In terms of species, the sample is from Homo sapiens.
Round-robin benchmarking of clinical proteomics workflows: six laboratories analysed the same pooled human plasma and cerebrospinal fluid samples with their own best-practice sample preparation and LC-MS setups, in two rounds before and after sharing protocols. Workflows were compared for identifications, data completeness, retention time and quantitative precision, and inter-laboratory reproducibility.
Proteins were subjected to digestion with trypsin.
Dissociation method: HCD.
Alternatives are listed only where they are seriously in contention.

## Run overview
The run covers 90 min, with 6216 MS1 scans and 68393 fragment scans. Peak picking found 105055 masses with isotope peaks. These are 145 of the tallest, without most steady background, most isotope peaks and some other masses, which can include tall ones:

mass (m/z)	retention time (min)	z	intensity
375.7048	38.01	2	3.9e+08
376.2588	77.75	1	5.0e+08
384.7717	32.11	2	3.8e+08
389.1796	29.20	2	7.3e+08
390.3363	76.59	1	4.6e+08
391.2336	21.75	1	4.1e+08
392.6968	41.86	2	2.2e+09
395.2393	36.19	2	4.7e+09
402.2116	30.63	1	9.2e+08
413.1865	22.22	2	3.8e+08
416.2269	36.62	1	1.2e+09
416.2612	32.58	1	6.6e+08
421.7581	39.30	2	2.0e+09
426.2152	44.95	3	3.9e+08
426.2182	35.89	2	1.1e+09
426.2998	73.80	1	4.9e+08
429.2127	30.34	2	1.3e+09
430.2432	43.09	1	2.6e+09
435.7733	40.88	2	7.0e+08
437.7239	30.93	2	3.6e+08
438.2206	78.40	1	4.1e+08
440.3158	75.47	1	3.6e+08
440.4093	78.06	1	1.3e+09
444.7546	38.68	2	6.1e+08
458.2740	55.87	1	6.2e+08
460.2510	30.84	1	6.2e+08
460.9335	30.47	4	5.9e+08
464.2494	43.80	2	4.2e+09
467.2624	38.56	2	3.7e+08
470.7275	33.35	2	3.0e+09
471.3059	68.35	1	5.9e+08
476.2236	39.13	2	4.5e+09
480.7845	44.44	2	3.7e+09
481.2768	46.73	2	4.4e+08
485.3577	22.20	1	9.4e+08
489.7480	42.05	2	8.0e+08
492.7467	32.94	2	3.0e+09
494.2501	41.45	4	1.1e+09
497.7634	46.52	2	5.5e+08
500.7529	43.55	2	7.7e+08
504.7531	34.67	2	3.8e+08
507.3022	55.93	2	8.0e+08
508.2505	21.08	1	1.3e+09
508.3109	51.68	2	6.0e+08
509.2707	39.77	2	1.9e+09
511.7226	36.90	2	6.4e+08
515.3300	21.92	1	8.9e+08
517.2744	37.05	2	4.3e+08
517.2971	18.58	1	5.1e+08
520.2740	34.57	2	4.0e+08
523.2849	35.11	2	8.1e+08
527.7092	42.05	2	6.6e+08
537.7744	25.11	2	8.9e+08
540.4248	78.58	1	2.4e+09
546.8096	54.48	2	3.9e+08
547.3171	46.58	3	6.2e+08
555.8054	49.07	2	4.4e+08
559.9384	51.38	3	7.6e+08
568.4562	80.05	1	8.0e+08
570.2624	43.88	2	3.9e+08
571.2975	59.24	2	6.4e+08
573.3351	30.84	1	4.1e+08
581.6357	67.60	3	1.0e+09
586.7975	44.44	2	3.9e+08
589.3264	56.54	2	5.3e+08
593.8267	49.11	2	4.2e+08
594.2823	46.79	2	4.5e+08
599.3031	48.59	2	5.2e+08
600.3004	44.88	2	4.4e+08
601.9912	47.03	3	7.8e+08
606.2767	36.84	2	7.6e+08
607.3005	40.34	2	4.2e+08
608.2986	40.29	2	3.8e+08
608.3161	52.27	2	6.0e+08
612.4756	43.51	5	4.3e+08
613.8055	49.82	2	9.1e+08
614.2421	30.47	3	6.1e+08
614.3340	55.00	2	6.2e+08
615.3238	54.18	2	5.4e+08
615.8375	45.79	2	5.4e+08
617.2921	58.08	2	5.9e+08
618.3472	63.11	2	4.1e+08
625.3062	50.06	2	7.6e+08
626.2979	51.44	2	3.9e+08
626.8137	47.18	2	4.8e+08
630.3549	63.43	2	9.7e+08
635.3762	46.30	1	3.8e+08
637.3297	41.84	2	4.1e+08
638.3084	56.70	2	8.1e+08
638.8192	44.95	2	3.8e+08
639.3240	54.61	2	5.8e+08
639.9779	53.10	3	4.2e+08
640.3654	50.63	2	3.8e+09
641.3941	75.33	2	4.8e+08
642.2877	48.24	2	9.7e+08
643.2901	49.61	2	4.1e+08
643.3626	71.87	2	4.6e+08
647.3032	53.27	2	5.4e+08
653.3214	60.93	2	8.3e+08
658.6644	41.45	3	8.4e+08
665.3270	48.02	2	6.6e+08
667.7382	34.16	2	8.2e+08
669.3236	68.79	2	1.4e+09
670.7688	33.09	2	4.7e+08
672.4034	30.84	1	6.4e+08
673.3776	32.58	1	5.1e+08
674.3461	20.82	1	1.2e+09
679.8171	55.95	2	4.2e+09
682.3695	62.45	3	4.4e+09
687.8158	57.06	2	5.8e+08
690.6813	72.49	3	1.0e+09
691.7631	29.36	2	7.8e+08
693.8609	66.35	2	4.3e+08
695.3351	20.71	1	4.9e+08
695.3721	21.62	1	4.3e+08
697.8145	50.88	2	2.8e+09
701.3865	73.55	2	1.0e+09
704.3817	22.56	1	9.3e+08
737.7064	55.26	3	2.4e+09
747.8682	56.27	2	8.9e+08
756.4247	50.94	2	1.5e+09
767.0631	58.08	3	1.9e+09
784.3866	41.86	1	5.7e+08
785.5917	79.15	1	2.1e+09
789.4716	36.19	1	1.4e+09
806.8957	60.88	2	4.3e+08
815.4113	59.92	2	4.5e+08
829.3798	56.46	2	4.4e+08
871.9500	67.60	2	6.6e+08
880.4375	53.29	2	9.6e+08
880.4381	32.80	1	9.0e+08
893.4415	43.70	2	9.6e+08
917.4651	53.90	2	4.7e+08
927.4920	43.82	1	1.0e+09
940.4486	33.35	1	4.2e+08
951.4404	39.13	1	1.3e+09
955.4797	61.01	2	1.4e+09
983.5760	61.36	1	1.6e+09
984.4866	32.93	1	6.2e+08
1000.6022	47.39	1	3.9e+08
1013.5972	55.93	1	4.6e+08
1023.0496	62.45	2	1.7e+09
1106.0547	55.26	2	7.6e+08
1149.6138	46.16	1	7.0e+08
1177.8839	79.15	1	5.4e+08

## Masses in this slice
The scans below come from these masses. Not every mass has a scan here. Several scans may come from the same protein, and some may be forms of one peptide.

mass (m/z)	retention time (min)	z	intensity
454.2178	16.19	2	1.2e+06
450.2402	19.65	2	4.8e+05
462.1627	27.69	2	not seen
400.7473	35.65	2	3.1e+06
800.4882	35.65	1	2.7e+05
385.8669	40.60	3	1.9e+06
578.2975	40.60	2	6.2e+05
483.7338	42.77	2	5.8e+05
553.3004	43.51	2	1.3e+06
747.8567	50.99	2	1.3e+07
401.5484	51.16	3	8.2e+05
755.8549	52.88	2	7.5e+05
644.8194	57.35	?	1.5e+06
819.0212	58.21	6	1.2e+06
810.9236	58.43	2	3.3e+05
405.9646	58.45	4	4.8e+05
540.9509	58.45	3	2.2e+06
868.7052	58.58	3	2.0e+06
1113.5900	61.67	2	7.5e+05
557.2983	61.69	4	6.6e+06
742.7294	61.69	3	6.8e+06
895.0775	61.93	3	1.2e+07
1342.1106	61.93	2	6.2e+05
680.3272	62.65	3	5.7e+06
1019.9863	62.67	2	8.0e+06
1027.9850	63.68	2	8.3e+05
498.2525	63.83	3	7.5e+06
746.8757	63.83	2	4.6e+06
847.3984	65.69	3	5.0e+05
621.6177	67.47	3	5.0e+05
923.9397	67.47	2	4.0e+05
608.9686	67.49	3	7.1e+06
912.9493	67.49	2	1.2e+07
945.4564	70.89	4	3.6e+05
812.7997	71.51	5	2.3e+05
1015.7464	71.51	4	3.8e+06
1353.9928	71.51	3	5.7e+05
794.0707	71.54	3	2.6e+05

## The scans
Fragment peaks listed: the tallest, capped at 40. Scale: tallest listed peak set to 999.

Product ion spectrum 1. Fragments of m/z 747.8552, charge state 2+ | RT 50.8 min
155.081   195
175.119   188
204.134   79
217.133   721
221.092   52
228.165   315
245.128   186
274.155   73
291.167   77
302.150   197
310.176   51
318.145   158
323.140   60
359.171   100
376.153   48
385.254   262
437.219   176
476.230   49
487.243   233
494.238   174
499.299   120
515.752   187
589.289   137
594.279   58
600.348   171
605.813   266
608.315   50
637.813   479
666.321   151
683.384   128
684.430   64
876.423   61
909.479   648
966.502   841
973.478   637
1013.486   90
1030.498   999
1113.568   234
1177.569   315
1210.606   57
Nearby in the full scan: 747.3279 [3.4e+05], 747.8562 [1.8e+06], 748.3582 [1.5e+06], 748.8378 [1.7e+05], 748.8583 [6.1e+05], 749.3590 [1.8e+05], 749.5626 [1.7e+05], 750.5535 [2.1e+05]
Explained peaks: 175.119 [y1], 385.254 [y3], 499.299 [y4], 600.348 [y5], 876.423 [y7], 973.478 [y8], 487.243 [y8(2+)], 1030.498 [y9], 515.752 [y9(2+)], 1177.569 [y10], 589.289 [y10(2+)], 637.813 [y11(2+)], 666.321 [y12(2+)], 221.092 [b2], 318.145 [b3], 683.384 [y6-64], 909.479 [y8-64], 966.502 [y9-64], 1113.568 [y10-64], 605.813 [y11-64(2+)], 155.081 [internal GP], 217.133 [internal PF-28], 245.128 [internal PF], 302.150 [internal GPF], 359.171 [internal GPFG]
Peptide candidates:
1. YGPFGPEM[Oxidation]TNPLR (99%)

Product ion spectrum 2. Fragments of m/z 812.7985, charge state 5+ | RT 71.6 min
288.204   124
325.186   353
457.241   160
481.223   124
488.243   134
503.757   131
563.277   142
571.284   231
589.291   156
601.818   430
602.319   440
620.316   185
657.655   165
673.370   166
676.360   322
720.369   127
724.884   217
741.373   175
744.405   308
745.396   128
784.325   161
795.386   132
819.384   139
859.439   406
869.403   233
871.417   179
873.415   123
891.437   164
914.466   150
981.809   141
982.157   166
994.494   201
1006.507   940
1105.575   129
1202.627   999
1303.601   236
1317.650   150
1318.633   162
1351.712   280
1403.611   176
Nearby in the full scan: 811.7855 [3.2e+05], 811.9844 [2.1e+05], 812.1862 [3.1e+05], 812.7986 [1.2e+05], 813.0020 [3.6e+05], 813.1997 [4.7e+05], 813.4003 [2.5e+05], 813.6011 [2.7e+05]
Explained peaks: 288.204 [y2], 673.370 [y5], 744.405 [y6], 859.439 [y7], 1006.507 [y8], 503.757 [y8(2+)], 1105.575 [y9], 1202.627 [y10], 601.818 [y10(2+)], 1317.650 [y11], 325.186 [internal PNL], 602.319 [y10(2+) iso1]
Peptide candidates:
1. TFPNLYTLATGLYPESHGIVGNSM[Oxidation]YDPVFDATFHLR (60%)

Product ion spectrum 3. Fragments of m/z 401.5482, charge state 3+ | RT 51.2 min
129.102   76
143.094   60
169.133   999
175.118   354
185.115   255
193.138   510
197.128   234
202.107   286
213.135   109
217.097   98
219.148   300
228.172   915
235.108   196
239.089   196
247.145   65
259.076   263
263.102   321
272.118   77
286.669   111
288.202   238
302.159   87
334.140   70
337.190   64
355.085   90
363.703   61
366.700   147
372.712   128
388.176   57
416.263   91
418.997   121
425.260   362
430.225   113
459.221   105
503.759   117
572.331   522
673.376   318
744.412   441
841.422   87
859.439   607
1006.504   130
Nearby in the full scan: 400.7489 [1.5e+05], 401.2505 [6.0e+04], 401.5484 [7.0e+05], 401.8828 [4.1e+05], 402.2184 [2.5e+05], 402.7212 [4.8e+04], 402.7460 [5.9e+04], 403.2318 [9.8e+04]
Explained peaks: 175.118 [y1], 288.202 [y2], 425.260 [y3], 213.135 [y3(2+)], 572.331 [y4], 286.669 [y4(2+)], 673.376 [y5], 337.190 [y5(2+)], 744.412 [y6], 372.712 [y6(2+)], 859.439 [y7], 430.225 [y7(2+)], 1006.504 [y8], 503.759 [y8(2+)], 197.128 [b2], 459.221 [b4], 363.703 [y6-18(2+)], 841.422 [y7-18], 169.133 [a2], 219.148 [internal VF-28], 235.108 [internal FD-28], 247.145 [internal VF], 263.102 [internal FD], 334.140 [internal FDA]
Peptide candidates:
1. PVFDATFHLR (99%)

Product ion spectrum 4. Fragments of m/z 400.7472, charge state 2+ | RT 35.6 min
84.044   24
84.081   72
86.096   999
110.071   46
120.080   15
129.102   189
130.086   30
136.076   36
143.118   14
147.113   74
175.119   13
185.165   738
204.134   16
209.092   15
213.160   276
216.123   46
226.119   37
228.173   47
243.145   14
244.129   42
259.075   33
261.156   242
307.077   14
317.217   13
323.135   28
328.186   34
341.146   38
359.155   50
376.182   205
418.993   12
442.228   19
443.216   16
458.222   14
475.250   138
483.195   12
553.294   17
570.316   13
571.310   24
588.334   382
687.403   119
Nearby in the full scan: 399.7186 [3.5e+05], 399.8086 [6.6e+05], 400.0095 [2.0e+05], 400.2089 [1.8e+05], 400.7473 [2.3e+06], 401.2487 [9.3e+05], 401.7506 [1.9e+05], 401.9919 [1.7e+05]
Explained peaks: 147.113 [y1], 261.156 [y2], 376.182 [y3], 475.250 [y4], 588.334 [y5], 687.403 [y6], 213.160 [b2], 129.102 [y1-18], 130.086 [y1-17], 243.145 [y2-18], 244.129 [y2-17], 359.155 [y3-17], 458.222 [y4-17], 571.310 [y5-17], 185.165 [a2], 328.186 [internal LVD], 442.228 [internal LVDN], 84.081 [imm(K-17)], 86.096 [imm(L/I)]
Peptide candidates:
1. IVLVDNK (98%)

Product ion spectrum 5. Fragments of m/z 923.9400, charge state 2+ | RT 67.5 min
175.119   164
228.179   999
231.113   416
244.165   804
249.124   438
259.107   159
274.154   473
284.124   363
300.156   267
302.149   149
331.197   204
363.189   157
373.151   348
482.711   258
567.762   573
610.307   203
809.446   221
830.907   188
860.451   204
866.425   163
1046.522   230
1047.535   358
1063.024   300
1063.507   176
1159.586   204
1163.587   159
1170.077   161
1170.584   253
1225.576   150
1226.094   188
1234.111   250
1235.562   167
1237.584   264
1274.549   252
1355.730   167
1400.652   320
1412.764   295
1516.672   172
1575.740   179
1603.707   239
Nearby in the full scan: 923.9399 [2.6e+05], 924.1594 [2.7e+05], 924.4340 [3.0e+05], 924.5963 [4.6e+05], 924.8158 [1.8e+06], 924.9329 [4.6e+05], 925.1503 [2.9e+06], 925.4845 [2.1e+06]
Explained peaks: 244.165 [y2], 331.197 [y3], 1237.584 [y11], 1400.652 [y12], 830.907 [y14(2+)], 300.156 [b3], 1274.549 [b11], 1516.672 [b13], 1603.707 [b14]
Peptide candidates:
1. ADLFYDVEALDLESPK and a sodium ion in place of a proton (+21.982 Da), position not fixed by the fragments (40%)

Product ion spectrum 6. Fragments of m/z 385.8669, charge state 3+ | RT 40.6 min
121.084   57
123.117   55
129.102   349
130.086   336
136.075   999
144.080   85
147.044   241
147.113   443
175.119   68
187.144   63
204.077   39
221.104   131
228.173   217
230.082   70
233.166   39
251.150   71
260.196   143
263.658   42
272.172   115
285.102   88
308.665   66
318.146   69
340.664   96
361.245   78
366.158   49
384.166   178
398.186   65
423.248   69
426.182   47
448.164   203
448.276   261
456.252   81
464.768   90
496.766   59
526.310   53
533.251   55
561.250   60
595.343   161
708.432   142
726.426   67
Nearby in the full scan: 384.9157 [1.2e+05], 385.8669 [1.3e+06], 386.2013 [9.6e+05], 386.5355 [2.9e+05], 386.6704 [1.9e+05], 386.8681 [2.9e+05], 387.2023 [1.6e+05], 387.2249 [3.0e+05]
Explained peaks: 147.113 [y1], 260.196 [y2], 361.245 [y3], 448.276 [y4], 595.343 [y5], 708.432 [y6], 423.248 [y7(2+)], 496.766 [y8(2+)], 448.164 [b3], 561.250 [b4], 398.186 [b6(2+)], 129.102 [y1-18], 130.086 [y1-17], 464.768 [y8-64(2+)], 384.166 [b3-64], 533.251 [a4], 251.150 [internal HL], 285.102 [internal M[Oxidation]H], 136.075 [imm(Y)]
Peptide candidates:
1. YM[Oxidation]HLFSTIK (99%)

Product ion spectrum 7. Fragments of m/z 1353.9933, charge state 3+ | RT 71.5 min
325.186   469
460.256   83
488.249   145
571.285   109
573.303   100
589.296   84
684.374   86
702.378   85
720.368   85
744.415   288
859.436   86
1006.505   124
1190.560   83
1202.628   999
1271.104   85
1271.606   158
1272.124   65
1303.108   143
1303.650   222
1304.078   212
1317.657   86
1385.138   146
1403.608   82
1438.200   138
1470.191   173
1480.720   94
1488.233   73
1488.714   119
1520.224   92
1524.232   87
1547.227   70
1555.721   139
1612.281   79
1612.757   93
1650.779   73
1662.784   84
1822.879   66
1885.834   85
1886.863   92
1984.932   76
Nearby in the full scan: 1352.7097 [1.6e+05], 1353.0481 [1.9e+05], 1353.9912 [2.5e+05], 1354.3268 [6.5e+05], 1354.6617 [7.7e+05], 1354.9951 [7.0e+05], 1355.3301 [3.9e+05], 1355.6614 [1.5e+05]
Relative to scan 3, the neutral mass is about 2857.34 Da heavier. The peaks in common include that scan's y6, y7 and y8.
Explained peaks: 744.415 [y6], 859.436 [y7], 1006.505 [y8], 1202.628 [y10], 1317.657 [y11], 1480.720 [y12], 1885.834 [y16], 1984.932 [y17], 1303.108 [y23(2+)], 1520.224 [y27(2+)], 1555.721 [y28(2+)], 1612.281 [y29(2+)], 1662.784 [y30(2+)], 573.303 [b5], 1886.863 [b34(2+)], 1650.779 [y14-64], 1271.104 [y23-64(2+)], 1547.227 [y28-17(2+)], 325.186 [internal PNL], 488.249 [internal PNLY], 589.296 [internal PNLYT], 702.378 [internal PNLYTL], 1271.606 [y23-64(2+) iso1]
Peptide candidates:
1. TFPNLYTLATGLYPESHGIVGNSM[Oxidation]YDPVFDATFHLR (90%)

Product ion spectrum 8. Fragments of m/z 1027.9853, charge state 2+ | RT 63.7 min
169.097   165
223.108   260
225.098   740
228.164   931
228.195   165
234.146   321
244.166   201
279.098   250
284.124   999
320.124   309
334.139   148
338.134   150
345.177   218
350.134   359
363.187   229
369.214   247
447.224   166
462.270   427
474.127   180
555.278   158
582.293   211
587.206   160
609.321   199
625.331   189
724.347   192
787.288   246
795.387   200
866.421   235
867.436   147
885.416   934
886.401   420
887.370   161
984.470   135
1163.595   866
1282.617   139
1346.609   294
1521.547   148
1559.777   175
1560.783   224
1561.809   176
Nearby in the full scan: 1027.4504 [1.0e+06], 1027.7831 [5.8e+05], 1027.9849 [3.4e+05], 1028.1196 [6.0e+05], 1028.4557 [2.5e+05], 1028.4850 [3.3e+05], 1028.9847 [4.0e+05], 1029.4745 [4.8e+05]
Explained peaks: 462.270 [y4], 625.331 [y5], 885.416 [y7], 1346.609 [y11], 279.098 [b2], 350.134 [b3], 1282.617 [y11-64], 334.139 [internal DAF], 447.224 [internal DAFL]
Peptide candidates:
1. YDAFLVTNM[Oxidation]VPM[Dioxidation]YPAFK (40%)

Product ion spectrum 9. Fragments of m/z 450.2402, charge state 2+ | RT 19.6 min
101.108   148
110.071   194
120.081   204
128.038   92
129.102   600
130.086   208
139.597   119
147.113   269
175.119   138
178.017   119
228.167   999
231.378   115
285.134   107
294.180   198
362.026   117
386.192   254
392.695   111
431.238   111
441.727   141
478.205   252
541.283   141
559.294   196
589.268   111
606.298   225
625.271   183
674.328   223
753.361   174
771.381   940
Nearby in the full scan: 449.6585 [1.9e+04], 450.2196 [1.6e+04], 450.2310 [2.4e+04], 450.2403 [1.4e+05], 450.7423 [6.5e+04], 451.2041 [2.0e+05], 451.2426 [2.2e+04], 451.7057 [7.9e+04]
Explained peaks: 147.113 [y1], 294.180 [y2], 431.238 [y3], 559.294 [y4], 674.328 [y5], 771.381 [y6], 386.192 [y6(2+)], 606.298 [b5], 753.361 [b6], 129.102 [y1-18], 130.086 [y1-17], 541.283 [y4-18], 589.268 [b5-17], 101.108 [a1], 441.727 [parent-17(2+)], 285.134 [internal HF], 478.205 [internal PDQH], 625.271 [internal PDQHF], 110.071 [imm(H)], 120.081 [imm(F)]
Peptide candidates:
1. KPDQHFK (99%)

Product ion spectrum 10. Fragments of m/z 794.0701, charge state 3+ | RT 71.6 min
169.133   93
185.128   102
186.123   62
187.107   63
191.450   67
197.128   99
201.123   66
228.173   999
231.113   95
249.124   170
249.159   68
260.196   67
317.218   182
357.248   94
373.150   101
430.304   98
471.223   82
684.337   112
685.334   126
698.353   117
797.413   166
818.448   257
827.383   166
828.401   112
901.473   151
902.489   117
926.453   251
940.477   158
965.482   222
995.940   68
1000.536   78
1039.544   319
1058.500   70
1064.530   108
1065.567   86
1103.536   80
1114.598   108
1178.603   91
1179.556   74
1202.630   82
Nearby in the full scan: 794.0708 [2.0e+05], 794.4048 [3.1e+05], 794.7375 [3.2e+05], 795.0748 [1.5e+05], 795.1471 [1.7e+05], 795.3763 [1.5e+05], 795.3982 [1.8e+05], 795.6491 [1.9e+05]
Explained peaks: 260.196 [y2], 317.218 [y3], 430.304 [y4], 818.448 [y7], 965.482 [y8], 1064.530 [y9], 1178.603 [y10], 197.128 [b2], 684.337 [b6], 797.413 [b7], 926.453 [b8], 1039.544 [b9], 1202.630 [b10], 901.473 [y8-64], 1114.598 [y10-64], 169.133 [a2], 471.223 [internal PPFE], 698.353 [internal PPFENI]
Peptide candidates:
1. VPPFENIELYNVM[Oxidation]C[Carbamidomethyl]DLLGLK (99%)

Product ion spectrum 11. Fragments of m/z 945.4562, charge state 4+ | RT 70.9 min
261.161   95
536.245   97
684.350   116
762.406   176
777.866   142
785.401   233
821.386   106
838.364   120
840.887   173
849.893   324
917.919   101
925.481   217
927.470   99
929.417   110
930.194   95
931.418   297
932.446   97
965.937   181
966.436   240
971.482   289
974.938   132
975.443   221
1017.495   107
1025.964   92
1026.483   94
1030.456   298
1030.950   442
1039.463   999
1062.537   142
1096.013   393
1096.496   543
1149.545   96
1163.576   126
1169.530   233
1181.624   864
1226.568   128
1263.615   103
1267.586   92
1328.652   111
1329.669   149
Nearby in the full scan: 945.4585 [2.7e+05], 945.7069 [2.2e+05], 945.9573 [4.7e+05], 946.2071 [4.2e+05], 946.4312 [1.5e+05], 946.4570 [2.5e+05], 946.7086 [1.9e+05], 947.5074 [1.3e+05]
Explained peaks: 684.350 [y6], 785.401 [y7], 971.482 [y8], 1181.624 [y10], 1328.652 [y11], 1226.568 [y30(3+)], 536.245 [b4], 762.406 [b6], 925.481 [b7], 1062.537 [b8], 1163.576 [b9], 777.866 [b12(2+)], 821.386 [b13(2+)], 849.893 [b14(2+)], 931.418 [b15(2+)], 974.938 [b16(2+)], 1039.463 [b17(2+)], 1096.013 [b18(2+)], 1169.530 [b19(2+)], 1149.545 [b28(3+)], 840.887 [b14-18(2+)], 965.937 [b16-18(2+)], 966.436 [b16-17(2+)], 1030.456 [b17-18(2+)], 1030.950 [b17-17(2+)], 261.161 [internal IF], 975.443 [b16(2+) iso1]
Peptide candidates:
1. TRYDILYHTDFESGYSEIFLM[Oxidation]PLWTSYTVSK (99%)

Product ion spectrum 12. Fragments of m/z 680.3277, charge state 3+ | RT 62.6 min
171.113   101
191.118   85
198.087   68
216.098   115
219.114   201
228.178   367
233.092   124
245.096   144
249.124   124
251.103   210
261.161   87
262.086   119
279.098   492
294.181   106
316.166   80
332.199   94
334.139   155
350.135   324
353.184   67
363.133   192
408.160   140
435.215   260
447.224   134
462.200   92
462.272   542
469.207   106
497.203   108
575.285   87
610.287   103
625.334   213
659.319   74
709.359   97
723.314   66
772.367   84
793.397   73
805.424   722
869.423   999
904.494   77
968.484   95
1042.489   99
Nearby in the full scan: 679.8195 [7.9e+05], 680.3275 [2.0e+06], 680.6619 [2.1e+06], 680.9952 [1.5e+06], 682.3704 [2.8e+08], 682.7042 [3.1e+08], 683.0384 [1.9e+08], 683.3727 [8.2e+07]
Explained peaks: 294.181 [y2], 462.272 [y4], 625.334 [y5], 772.367 [y6], 869.423 [y7], 435.215 [y7(2+)], 968.484 [y8], 279.098 [b2], 350.135 [b3], 497.203 [b4], 610.287 [b5], 709.359 [b6], 805.424 [y7-64], 904.494 [y8-64], 251.103 [a2], 469.207 [a4], 191.118 [internal AF-28], 198.087 [internal TN-18], 216.098 [internal TN], 219.114 [internal AF], 245.096 [internal PM[Oxidation]], 261.161 [internal FL], 262.086 [internal NM[Oxidation]], 316.166 [internal PAF], 332.199 [internal AFL], 334.139 [internal DAF], 363.133 [internal TNM[Oxidation]], 408.160 [internal PM[Oxidation]Y], 447.224 [internal DAFL], 462.200 [internal VTNM[Oxidation]], 723.314 [internal PM[Oxidation]YPAF]
Peptide candidates:
1. YDAFLVTNM[Oxidation]VPM[Oxidation]YPAFK (99%)

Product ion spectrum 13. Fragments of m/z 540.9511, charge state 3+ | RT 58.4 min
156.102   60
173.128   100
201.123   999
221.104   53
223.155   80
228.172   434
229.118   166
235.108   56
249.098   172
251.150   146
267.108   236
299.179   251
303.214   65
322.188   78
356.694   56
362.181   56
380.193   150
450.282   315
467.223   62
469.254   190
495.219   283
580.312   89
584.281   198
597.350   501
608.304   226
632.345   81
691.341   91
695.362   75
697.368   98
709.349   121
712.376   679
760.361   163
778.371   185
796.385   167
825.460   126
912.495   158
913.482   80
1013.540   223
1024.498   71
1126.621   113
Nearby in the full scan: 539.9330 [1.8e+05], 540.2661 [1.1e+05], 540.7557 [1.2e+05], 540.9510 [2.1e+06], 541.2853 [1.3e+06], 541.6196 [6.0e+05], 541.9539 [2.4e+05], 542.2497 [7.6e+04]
Explained peaks: 303.214 [y2], 450.282 [y3], 597.350 [y4], 299.179 [y4(2+)], 712.376 [y5], 356.694 [y5(2+)], 825.460 [y6], 912.495 [y7], 1013.540 [y8], 1126.621 [y9], 632.345 [y10(2+)], 229.118 [b2], 495.219 [b4], 608.304 [b5], 709.349 [b6], 796.385 [b7], 1024.498 [b9], 691.341 [b6-18], 778.371 [b7-18], 201.123 [a2], 467.223 [a4], 580.312 [a5], 223.155 [internal HL-28], 249.098 [internal EH-18], 251.150 [internal HL], 267.108 [internal EH], 362.181 [internal IEH-18], 380.193 [internal IEH]
Peptide candidates:
1. DIEHLTSLDFFRK (99%)

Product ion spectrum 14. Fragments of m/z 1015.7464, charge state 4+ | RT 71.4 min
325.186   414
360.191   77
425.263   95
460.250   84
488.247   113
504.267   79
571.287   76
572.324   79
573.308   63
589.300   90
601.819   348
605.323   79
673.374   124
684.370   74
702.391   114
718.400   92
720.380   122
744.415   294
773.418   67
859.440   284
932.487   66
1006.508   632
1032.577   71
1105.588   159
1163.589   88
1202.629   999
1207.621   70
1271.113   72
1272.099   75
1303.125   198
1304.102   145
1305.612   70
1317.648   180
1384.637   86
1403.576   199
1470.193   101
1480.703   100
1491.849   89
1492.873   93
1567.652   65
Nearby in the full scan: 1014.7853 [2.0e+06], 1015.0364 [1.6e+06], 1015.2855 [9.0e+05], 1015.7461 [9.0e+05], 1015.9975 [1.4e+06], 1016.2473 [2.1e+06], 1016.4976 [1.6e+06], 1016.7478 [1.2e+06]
Same neutral mass as scan 7, at another charge and at about the same time. Shared peaks include scan 7's b5, y6, y7, y8, y10, y11, y12 and y23(2+).
Explained peaks: 425.263 [y3], 572.324 [y4], 673.374 [y5], 744.415 [y6], 859.440 [y7], 1006.508 [y8], 1105.588 [y9], 1202.629 [y10], 601.819 [y10(2+)], 1317.648 [y11], 1480.703 [y12], 1303.125 [y23(2+)], 1384.637 [y24(2+)], 573.308 [b5], 1271.113 [y23-64(2+)], 932.487 [b8-18], 325.186 [internal PNL], 488.247 [internal PNLY], 589.300 [internal PNLYT]
Peptide candidates:
1. TFPNLYTLATGLYPESHGIVGNSM[Oxidation]YDPVFDATFHLR (90%)

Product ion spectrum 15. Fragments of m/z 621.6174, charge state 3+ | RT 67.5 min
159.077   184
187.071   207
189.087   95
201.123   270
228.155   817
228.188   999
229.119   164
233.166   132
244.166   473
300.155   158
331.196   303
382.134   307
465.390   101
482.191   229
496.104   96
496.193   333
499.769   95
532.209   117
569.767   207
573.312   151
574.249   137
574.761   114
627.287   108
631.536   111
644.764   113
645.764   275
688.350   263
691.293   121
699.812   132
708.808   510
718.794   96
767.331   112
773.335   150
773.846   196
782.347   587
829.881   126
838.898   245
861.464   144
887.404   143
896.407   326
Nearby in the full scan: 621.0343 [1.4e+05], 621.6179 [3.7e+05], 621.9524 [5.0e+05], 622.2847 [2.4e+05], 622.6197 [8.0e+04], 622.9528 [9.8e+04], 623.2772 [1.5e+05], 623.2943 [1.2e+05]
Explained peaks: 244.166 [y2], 331.196 [y3], 688.350 [y6], 569.767 [y10(2+)], 627.287 [y11(2+)], 708.808 [y12(2+)], 782.347 [y13(2+)], 838.898 [y14(2+)], 896.407 [y15(2+)], 187.071 [b2], 300.155 [b3], 699.812 [y12-18(2+)], 773.335 [y13-18(2+)], 773.846 [y13-17(2+)], 829.881 [y14-18(2+)], 887.404 [y15-18(2+)], 159.077 [a2], 201.123 [internal DL-28], 229.119 [internal DL]
Peptide candidates:
1. ADLFYDVEALDLESPK with a calcium ion in place of two protons (+37.947 Da) (unlocalised) (90%)

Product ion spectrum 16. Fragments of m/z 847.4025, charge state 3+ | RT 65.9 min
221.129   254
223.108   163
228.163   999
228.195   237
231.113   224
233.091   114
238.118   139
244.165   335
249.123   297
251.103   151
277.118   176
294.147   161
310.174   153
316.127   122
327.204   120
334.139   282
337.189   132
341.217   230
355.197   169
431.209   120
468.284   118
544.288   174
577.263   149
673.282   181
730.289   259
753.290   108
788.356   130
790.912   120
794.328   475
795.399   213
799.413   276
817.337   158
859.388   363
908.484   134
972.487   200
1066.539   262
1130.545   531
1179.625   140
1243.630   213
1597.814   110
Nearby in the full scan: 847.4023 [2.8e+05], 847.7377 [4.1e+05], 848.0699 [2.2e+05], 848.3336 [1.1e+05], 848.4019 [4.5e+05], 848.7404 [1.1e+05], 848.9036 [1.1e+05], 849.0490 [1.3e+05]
Explained peaks: 294.147 [y2], 431.209 [y3], 544.288 [y4], 788.356 [y6], 859.388 [y7], 972.487 [y8], 1130.545 [y10], 1243.630 [y11], 1597.814 [y15], 799.413 [y15(2+)], 251.103 [b2], 277.118 [y2-17], 795.399 [y7-64], 908.484 [y8-64], 1179.625 [y11-64], 233.091 [b2-18], 334.139 [b3-18], 223.108 [a2], 355.197 [internal PGTV]
Peptide candidates:
1. YSTFEEDAPGTVIGTLAEDLHM[Oxidation]K (90%)

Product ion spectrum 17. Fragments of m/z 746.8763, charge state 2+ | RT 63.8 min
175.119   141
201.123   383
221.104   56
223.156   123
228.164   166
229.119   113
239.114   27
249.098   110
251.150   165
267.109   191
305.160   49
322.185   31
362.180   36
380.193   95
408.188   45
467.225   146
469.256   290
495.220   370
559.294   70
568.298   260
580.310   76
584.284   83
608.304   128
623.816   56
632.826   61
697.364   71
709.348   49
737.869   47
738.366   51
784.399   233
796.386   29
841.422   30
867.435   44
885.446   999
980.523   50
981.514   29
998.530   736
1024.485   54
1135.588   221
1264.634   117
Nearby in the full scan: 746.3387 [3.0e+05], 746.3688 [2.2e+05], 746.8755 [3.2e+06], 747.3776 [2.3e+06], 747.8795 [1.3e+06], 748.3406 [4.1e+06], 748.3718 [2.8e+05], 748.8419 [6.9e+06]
Relative to scan 13, this peptide measures about 128.09 Da lighter. The peaks in common include scan 13's b2, b4, b5, b6, b7 and b9. Shifted by that mass: scan 13's y2 to 175.119 (y1 here), y3 to 322.185 (y2 here), y4 to 469.256 (y3 here), y5 to 584.284 (y4 here), y6 to 697.364 (y5 here).
Explained peaks: 175.119 [y1], 322.185 [y2], 469.256 [y3], 584.284 [y4], 697.364 [y5], 784.399 [y6], 885.446 [y7], 998.530 [y8], 1135.588 [y9], 568.298 [y9(2+)], 1264.634 [y10], 632.826 [y10(2+)], 229.119 [b2], 495.220 [b4], 608.304 [b5], 709.348 [b6], 796.386 [b7], 1024.485 [b9], 305.160 [y2-17], 867.435 [y7-18], 980.523 [y8-18], 559.294 [y9-18(2+)], 623.816 [y10-18(2+)], 201.123 [a2], 467.225 [a4], 580.310 [a5], 737.869 [parent-18(2+)], 738.366 [parent-17(2+)], 223.156 [internal HL-28], 239.114 [internal EH-28], 249.098 [internal EH-18], 251.150 [internal HL], 267.109 [internal EH], 362.180 [internal IEH-18], 380.193 [internal IEH]
Peptide candidates:
1. DIEHLTSLDFFR (99%)

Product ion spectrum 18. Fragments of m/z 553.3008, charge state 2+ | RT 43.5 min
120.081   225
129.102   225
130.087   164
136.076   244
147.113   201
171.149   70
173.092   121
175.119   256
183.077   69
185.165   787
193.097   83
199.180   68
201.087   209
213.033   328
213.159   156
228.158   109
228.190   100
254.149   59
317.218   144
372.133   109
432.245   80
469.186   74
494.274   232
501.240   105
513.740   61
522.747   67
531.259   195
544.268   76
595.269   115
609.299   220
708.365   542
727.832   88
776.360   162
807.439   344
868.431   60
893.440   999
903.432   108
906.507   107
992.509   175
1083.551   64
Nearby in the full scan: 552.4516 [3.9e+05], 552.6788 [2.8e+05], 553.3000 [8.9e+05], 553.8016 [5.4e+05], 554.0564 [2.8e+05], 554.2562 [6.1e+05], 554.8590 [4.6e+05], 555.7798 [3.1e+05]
Explained peaks: 147.113 [y1], 317.218 [y3], 432.245 [y4], 595.269 [y5], 708.365 [y6], 893.440 [y8], 992.509 [y9], 213.159 [b2], 129.102 [y1-18], 130.087 [y1-17], 185.165 [a2]
Peptide candidates:
1. IVGQLM[Dioxidation]DGLK (90%)

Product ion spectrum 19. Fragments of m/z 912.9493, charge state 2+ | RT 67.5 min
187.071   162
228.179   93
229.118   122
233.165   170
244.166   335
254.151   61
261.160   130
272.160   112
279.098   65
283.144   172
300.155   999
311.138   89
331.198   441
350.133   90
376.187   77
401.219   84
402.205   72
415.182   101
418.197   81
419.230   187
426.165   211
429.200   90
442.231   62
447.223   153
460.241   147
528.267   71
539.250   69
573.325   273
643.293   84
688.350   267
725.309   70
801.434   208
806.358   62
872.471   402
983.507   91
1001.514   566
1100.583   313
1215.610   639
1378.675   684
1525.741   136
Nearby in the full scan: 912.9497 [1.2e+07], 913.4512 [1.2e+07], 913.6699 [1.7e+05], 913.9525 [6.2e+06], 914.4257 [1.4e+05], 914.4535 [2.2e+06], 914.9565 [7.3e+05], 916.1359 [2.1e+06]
Against scan 15, this peptide measures about 37.95 Da lighter. Recurring here: that scan's b2, b3, y2, y3 and y6.
Explained peaks: 244.166 [y2], 331.198 [y3], 460.241 [y4], 573.325 [y5], 688.350 [y6], 801.434 [y7], 872.471 [y8], 1001.514 [y9], 1100.583 [y10], 1215.610 [y11], 1378.675 [y12], 1525.741 [y13], 187.071 [b2], 300.155 [b3], 447.223 [b4], 725.309 [b6], 442.231 [y4-18], 983.507 [y9-18], 272.160 [a3], 419.230 [a4], 229.118 [internal DL], 233.165 [internal LF-28], 261.160 [internal LF], 279.098 [internal YD], 283.144 [internal FY-28], 311.138 [internal FY], 376.187 [internal DLF], 415.182 [internal DVEA], 426.165 [internal FYD], 429.200 [internal EALD], 539.250 [internal DLFY]
Peptide candidates:
1. ADLFYDVEALDLESPK (99%)

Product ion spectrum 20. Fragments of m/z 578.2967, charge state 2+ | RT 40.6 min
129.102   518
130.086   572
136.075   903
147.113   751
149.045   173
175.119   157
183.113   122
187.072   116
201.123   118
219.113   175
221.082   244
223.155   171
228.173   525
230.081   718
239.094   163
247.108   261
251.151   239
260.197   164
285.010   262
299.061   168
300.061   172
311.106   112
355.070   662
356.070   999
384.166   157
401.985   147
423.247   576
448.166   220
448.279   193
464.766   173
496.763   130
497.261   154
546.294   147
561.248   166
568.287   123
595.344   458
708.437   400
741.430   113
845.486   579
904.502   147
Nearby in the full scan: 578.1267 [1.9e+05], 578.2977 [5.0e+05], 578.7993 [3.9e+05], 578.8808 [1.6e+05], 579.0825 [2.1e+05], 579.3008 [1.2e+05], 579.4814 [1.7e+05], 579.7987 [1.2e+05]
Same neutral mass as scan 6, at another charge and at about the same time. The peaks in common include that scan's b4, y1, y2, y4, y5, y6, y7(2+) and y8(2+).
Explained peaks: 147.113 [y1], 260.197 [y2], 448.279 [y4], 595.344 [y5], 708.437 [y6], 845.486 [y7], 423.247 [y7(2+)], 496.763 [y8(2+)], 311.106 [b2], 448.166 [b3], 561.248 [b4], 129.102 [y1-18], 130.086 [y1-17], 464.766 [y8-64(2+)], 247.108 [b2-64], 384.166 [b3-64], 546.294 [parent-64(2+)], 223.155 [internal HL-28], 251.151 [internal HL], 136.075 [imm(Y)], 497.261 [y8(2+) iso1]
Peptide candidates:
1. YM[Oxidation]HLFSTIK (99%)

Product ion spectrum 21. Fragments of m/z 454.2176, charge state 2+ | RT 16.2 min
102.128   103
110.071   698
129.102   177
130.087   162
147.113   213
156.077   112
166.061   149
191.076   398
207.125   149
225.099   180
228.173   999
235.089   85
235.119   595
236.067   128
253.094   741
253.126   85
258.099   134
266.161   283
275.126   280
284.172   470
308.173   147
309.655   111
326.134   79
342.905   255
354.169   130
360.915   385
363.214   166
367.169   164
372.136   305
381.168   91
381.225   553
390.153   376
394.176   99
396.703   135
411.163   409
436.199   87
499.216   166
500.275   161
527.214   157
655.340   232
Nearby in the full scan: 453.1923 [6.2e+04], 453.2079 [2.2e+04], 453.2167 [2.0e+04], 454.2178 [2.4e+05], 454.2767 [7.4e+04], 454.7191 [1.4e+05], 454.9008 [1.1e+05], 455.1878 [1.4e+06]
Explained peaks: 147.113 [y1], 284.172 [y2], 381.225 [y3], 655.340 [y5], 396.703 [y6(2+)], 253.094 [b2], 390.153 [b3], 527.214 [b4], 381.168 [b6(2+)], 129.102 [y1-18], 130.087 [y1-17], 266.161 [y2-18], 363.214 [y3-18], 500.275 [y4-18], 372.136 [b3-18], 225.099 [a2], 499.216 [a4], 207.125 [internal HP-28], 235.119 [internal HP], 275.126 [internal HH], 110.071 [imm(H)]
Peptide candidates:
1. DHHHPHK (99%)

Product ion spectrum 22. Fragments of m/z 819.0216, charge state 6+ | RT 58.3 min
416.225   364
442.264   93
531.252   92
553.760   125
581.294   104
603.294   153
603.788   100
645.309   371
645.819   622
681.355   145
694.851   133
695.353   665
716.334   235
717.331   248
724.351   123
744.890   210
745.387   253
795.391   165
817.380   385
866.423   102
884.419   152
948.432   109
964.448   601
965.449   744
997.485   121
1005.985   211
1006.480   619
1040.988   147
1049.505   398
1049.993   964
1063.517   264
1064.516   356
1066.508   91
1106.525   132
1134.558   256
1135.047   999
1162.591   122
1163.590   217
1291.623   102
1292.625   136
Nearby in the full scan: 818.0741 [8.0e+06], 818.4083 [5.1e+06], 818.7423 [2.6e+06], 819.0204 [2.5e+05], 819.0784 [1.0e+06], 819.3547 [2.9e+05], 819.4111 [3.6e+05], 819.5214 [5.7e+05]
Explained peaks: no ion series assigned
Peptide candidates: unidentified
Part of the spectrum fits: ALGISPFHEHAEVVFTANDSGPR (3+), giving 416.225 [y4], 442.264 [b5], 531.252 [y5], 716.334 [y7], 817.380 [y8], 964.448 [y9], 1063.517 [y10], 1162.591 [y11], 1291.623 [y12]

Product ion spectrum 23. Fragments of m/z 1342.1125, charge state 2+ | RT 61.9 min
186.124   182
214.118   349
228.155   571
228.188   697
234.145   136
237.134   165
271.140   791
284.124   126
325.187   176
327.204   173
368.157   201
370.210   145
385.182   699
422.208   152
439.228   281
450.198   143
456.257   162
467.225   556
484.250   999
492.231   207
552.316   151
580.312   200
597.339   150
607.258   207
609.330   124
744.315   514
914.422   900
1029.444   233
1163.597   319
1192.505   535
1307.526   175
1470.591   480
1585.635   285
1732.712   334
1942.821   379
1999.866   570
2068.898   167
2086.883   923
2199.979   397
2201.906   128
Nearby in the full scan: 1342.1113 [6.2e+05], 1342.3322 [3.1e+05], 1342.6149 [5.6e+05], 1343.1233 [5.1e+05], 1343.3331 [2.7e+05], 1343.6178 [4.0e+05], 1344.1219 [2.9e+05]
Explained peaks: 492.231 [y4], 607.258 [y5], 744.315 [y6], 914.422 [y8], 1029.444 [y9], 1192.505 [y10], 1307.526 [y11], 1470.591 [y12], 1585.635 [y13], 1732.712 [y14], 1942.821 [y16], 1999.866 [y17], 2086.883 [y18], 2199.979 [y19], 271.140 [b3], 385.182 [b4], 484.250 [b5], 597.339 [b6], 2068.898 [y18-18], 368.157 [b4-17], 467.225 [b5-17], 580.312 [b6-17], 456.257 [a5], 186.124 [internal VN-28], 214.118 [internal VN], 327.204 [internal NVI], 370.210 [internal GVNV]
Peptide candidates:
1. NGVNVISGPIFDYDYDGLHDTEDK (99%)

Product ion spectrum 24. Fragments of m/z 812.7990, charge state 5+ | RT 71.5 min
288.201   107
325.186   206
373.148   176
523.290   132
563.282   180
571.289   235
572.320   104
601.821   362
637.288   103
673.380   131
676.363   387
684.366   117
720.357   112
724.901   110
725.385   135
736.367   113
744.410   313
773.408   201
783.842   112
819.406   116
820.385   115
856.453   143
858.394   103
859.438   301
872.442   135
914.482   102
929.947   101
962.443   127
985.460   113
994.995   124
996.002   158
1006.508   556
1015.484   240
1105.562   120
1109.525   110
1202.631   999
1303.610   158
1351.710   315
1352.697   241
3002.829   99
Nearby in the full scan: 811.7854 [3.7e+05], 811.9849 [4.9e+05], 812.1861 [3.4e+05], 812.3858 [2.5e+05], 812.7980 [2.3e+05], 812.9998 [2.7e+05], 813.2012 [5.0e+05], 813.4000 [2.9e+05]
The same neutral mass as scan 7, at another charge and at about the same time. Shared peaks include scan 7's y6, y7, y8 and y10.
Explained peaks: 288.201 [y2], 572.320 [y4], 673.380 [y5], 744.410 [y6], 859.438 [y7], 1006.508 [y8], 1105.562 [y9], 1202.631 [y10], 601.821 [y10(2+)], 736.367 [b6], 819.406 [b7-18], 820.385 [b7-17], 325.186 [internal PNL]
Peptide candidates:
1. TFPNLYTLATGLYPESHGIVGNSM[Oxidation]YDPVFDATFHLR (90%)

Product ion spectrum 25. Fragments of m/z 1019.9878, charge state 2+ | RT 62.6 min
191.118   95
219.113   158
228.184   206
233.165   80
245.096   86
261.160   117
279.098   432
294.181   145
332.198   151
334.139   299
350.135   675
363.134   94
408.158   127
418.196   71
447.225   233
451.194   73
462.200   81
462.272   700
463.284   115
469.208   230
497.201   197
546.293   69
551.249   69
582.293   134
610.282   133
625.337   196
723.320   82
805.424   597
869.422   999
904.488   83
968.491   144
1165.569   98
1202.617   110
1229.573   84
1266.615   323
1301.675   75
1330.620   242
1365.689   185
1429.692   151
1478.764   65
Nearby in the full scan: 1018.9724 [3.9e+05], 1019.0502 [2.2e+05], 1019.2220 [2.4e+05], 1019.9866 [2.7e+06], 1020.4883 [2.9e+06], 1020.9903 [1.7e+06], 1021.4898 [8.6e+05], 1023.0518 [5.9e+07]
Same neutral mass as scan 12, at another charge and at about the same time. Shared peaks include scan 12's b3, b4, b5, y2, y4, y5, y7 and y8.
Explained peaks: 294.181 [y2], 462.272 [y4], 625.337 [y5], 869.422 [y7], 968.491 [y8], 1229.573 [y10], 1330.620 [y11], 1429.692 [y12], 279.098 [b2], 350.135 [b3], 497.201 [b4], 610.282 [b5], 805.424 [y7-64], 904.488 [y8-64], 1165.569 [y10-64], 1266.615 [y11-64], 1365.689 [y12-64], 1478.764 [y13-64], 469.208 [a4], 582.293 [a5], 191.118 [internal AF-28], 219.113 [internal AF], 233.165 [internal FL-28], 245.096 [internal PM[Oxidation]], 261.160 [internal FL], 332.198 [internal AFL], 334.139 [internal DAF], 363.134 [internal TNM[Oxidation]], 408.158 [internal PM[Oxidation]Y], 447.225 [internal DAFL], 462.200 [internal VTNM[Oxidation]], 723.320 [internal PM[Oxidation]YPAF]
Peptide candidates:
1. YDAFLVTNM[Oxidation]VPM[Oxidation]YPAFK (99%)

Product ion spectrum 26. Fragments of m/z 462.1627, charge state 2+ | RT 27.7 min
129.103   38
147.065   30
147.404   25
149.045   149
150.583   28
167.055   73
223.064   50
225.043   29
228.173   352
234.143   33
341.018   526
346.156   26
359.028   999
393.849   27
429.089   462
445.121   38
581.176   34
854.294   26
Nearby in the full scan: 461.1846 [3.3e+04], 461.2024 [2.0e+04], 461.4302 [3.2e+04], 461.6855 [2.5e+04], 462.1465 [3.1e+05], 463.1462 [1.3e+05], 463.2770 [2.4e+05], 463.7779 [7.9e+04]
Explained peaks: no ion series assigned
Peptide candidates: unknown

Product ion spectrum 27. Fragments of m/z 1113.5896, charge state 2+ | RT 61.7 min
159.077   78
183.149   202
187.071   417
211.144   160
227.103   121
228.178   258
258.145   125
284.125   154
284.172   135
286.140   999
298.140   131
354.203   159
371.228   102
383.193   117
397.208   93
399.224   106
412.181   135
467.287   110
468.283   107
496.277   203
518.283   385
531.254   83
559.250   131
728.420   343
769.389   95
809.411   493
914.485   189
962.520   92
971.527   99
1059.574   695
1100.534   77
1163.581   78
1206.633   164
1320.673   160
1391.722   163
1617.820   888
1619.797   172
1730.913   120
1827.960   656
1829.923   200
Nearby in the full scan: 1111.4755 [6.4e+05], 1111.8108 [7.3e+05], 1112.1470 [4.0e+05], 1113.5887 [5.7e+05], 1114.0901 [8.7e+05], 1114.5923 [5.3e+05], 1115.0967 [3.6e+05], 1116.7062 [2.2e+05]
Explained peaks: 284.172 [y2], 518.283 [y4], 728.420 [y6], 962.520 [y8], 1059.574 [y9], 1206.633 [y10], 1320.673 [y11], 1391.722 [y12], 1617.820 [y14], 809.411 [y14(2+)], 1730.913 [y15], 1827.960 [y16], 914.485 [y16(2+)], 187.071 [b2], 286.140 [b3], 399.224 [b4], 496.277 [b5], 159.077 [a2], 258.145 [a3], 371.228 [a4], 468.283 [a5], 183.149 [internal LP-28], 211.144 [internal LP], 227.103 [internal PE], 298.140 [internal PEA], 412.181 [internal PEAN], 559.250 [internal PEANF]
Peptide candidates:
1. GEVLPLPEANFPSFPLPHHK (99%)

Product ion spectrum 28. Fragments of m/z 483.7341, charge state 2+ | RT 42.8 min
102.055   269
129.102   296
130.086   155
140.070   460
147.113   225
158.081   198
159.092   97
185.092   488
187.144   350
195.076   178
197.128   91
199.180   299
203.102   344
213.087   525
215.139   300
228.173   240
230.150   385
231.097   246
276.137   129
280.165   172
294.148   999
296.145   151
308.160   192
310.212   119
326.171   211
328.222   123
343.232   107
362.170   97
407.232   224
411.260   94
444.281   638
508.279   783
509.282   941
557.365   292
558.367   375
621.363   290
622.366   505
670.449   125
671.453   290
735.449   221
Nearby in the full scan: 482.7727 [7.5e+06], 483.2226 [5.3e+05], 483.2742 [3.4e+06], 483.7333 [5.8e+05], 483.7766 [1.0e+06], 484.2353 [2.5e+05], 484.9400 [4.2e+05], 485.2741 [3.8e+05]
Explained peaks: no ion series assigned
Peptide candidates: unidentified

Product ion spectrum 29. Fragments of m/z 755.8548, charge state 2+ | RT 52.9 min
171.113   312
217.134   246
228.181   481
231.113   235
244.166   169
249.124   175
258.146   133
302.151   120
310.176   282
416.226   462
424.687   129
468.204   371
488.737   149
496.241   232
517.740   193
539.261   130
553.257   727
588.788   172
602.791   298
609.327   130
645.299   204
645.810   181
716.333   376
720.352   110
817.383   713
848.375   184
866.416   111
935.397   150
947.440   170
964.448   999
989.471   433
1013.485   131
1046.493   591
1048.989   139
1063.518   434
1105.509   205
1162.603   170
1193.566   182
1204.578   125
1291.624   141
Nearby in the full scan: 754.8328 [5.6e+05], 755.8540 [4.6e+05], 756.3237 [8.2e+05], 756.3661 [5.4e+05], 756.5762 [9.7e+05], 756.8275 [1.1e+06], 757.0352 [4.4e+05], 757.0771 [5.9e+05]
Explained peaks: 989.471 [y8], 1046.493 [y9], 1193.566 [y10], 645.810 [y11(2+)]
Peptide candidates:
1. YGPFGPEM[Dioxidation]TNPLR (40%)

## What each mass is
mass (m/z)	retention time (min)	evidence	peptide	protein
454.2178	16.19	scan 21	DHHHPHK	HRG
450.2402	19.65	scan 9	KPDQHFK	ENPP2 (or a close relative)
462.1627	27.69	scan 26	unassigned	-
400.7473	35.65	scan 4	IVLVDNK	JCHAIN
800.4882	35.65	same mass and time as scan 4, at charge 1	IVLVDNK	JCHAIN
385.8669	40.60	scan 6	YM[Oxidation]HLFSTIK	CNTFR
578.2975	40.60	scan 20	YM[Oxidation]HLFSTIK	CNTFR
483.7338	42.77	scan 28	unassigned	-
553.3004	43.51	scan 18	IVGQLM[Dioxidation]DGLK	ENPP2
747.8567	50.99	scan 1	YGPFGPEM[Oxidation]TNPLR	ENPP2
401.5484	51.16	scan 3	PVFDATFHLR	ENPP2
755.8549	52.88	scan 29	YGPFGPEM[Dioxidation]TNPLR (only a guess)	ENPP2, if the peptide is right
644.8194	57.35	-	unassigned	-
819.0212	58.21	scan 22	unassigned	-
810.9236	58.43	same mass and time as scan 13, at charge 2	DIEHLTSLDFFRK	ENPP2
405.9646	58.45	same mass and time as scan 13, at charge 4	DIEHLTSLDFFRK	ENPP2
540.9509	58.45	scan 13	DIEHLTSLDFFRK	ENPP2
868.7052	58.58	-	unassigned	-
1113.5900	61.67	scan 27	GEVLPLPEANFPSFPLPHHK	HRG
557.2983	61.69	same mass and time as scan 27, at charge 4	GEVLPLPEANFPSFPLPHHK	HRG
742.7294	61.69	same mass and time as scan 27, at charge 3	GEVLPLPEANFPSFPLPHHK	HRG
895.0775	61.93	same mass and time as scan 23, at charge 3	NGVNVISGPIFDYDYDGLHDTEDK	ENPP2
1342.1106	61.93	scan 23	NGVNVISGPIFDYDYDGLHDTEDK	ENPP2
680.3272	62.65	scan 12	YDAFLVTNM[Oxidation]VPM[Oxidation]YPAFK	ENPP2
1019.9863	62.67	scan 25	YDAFLVTNM[Oxidation]VPM[Oxidation]YPAFK	ENPP2
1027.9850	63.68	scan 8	YDAFLVTNM[Oxidation]VPM[Dioxidation]YPAFK (only a guess)	ENPP2, if the peptide is right
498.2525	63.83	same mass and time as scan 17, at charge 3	DIEHLTSLDFFR	ENPP2
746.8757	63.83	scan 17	DIEHLTSLDFFR	ENPP2
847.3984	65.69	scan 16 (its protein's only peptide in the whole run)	YSTFEEDAPGTVIGTLAEDLHM[Oxidation]K	PCDH8 (rests on one peptide)
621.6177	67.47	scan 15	ADLFYDVEALDLESPK plus a calcium ion in place of two protons (+37.947 Da), site not determined	HRG
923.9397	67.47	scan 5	ADLFYDVEALDLESPK plus a sodium ion in place of a proton (+21.982 Da), site not determined (only a guess)	HRG, if the peptide is right
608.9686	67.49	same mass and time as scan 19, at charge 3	ADLFYDVEALDLESPK	HRG
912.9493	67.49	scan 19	ADLFYDVEALDLESPK	HRG
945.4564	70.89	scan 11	TRYDILYHTDFESGYSEIFLM[Oxidation]PLWTSYTVSK	ENPP2
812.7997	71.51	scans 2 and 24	TFPNLYTLATGLYPESHGIVGNSM[Oxidation]YDPVFDATFHLR	ENPP2
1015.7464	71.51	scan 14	TFPNLYTLATGLYPESHGIVGNSM[Oxidation]YDPVFDATFHLR	ENPP2
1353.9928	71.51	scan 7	TFPNLYTLATGLYPESHGIVGNSM[Oxidation]YDPVFDATFHLR	ENPP2
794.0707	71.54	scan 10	VPPFENIELYNVM[Oxidation]C[Carbamidomethyl]DLLGLK	ENPP2

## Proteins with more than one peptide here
- Scans 1, 3, 7, 9, 10, 11, 12, 13, 14, 17, 18, 23, 24 and 25: 11 peptides of Autotaxin (ENPP2, Q13822). These scans cover residues 210-245, 318-330, 335-344, 416-422, 501-520, 608-638, 694-710, 729-752 and 829-841 of its 863 residues. 1 of the peptides could also come from a close relative. Scans 2, 8 and 29 may belong here too.
- Scans 15, 19, 21 and 27: 3 peptides of Histidine-rich glycoprotein (HRG, P04196). These scans cover residues 220-235, 285-291 and 467-486 of its 525 residues. Scan 5 may belong here too.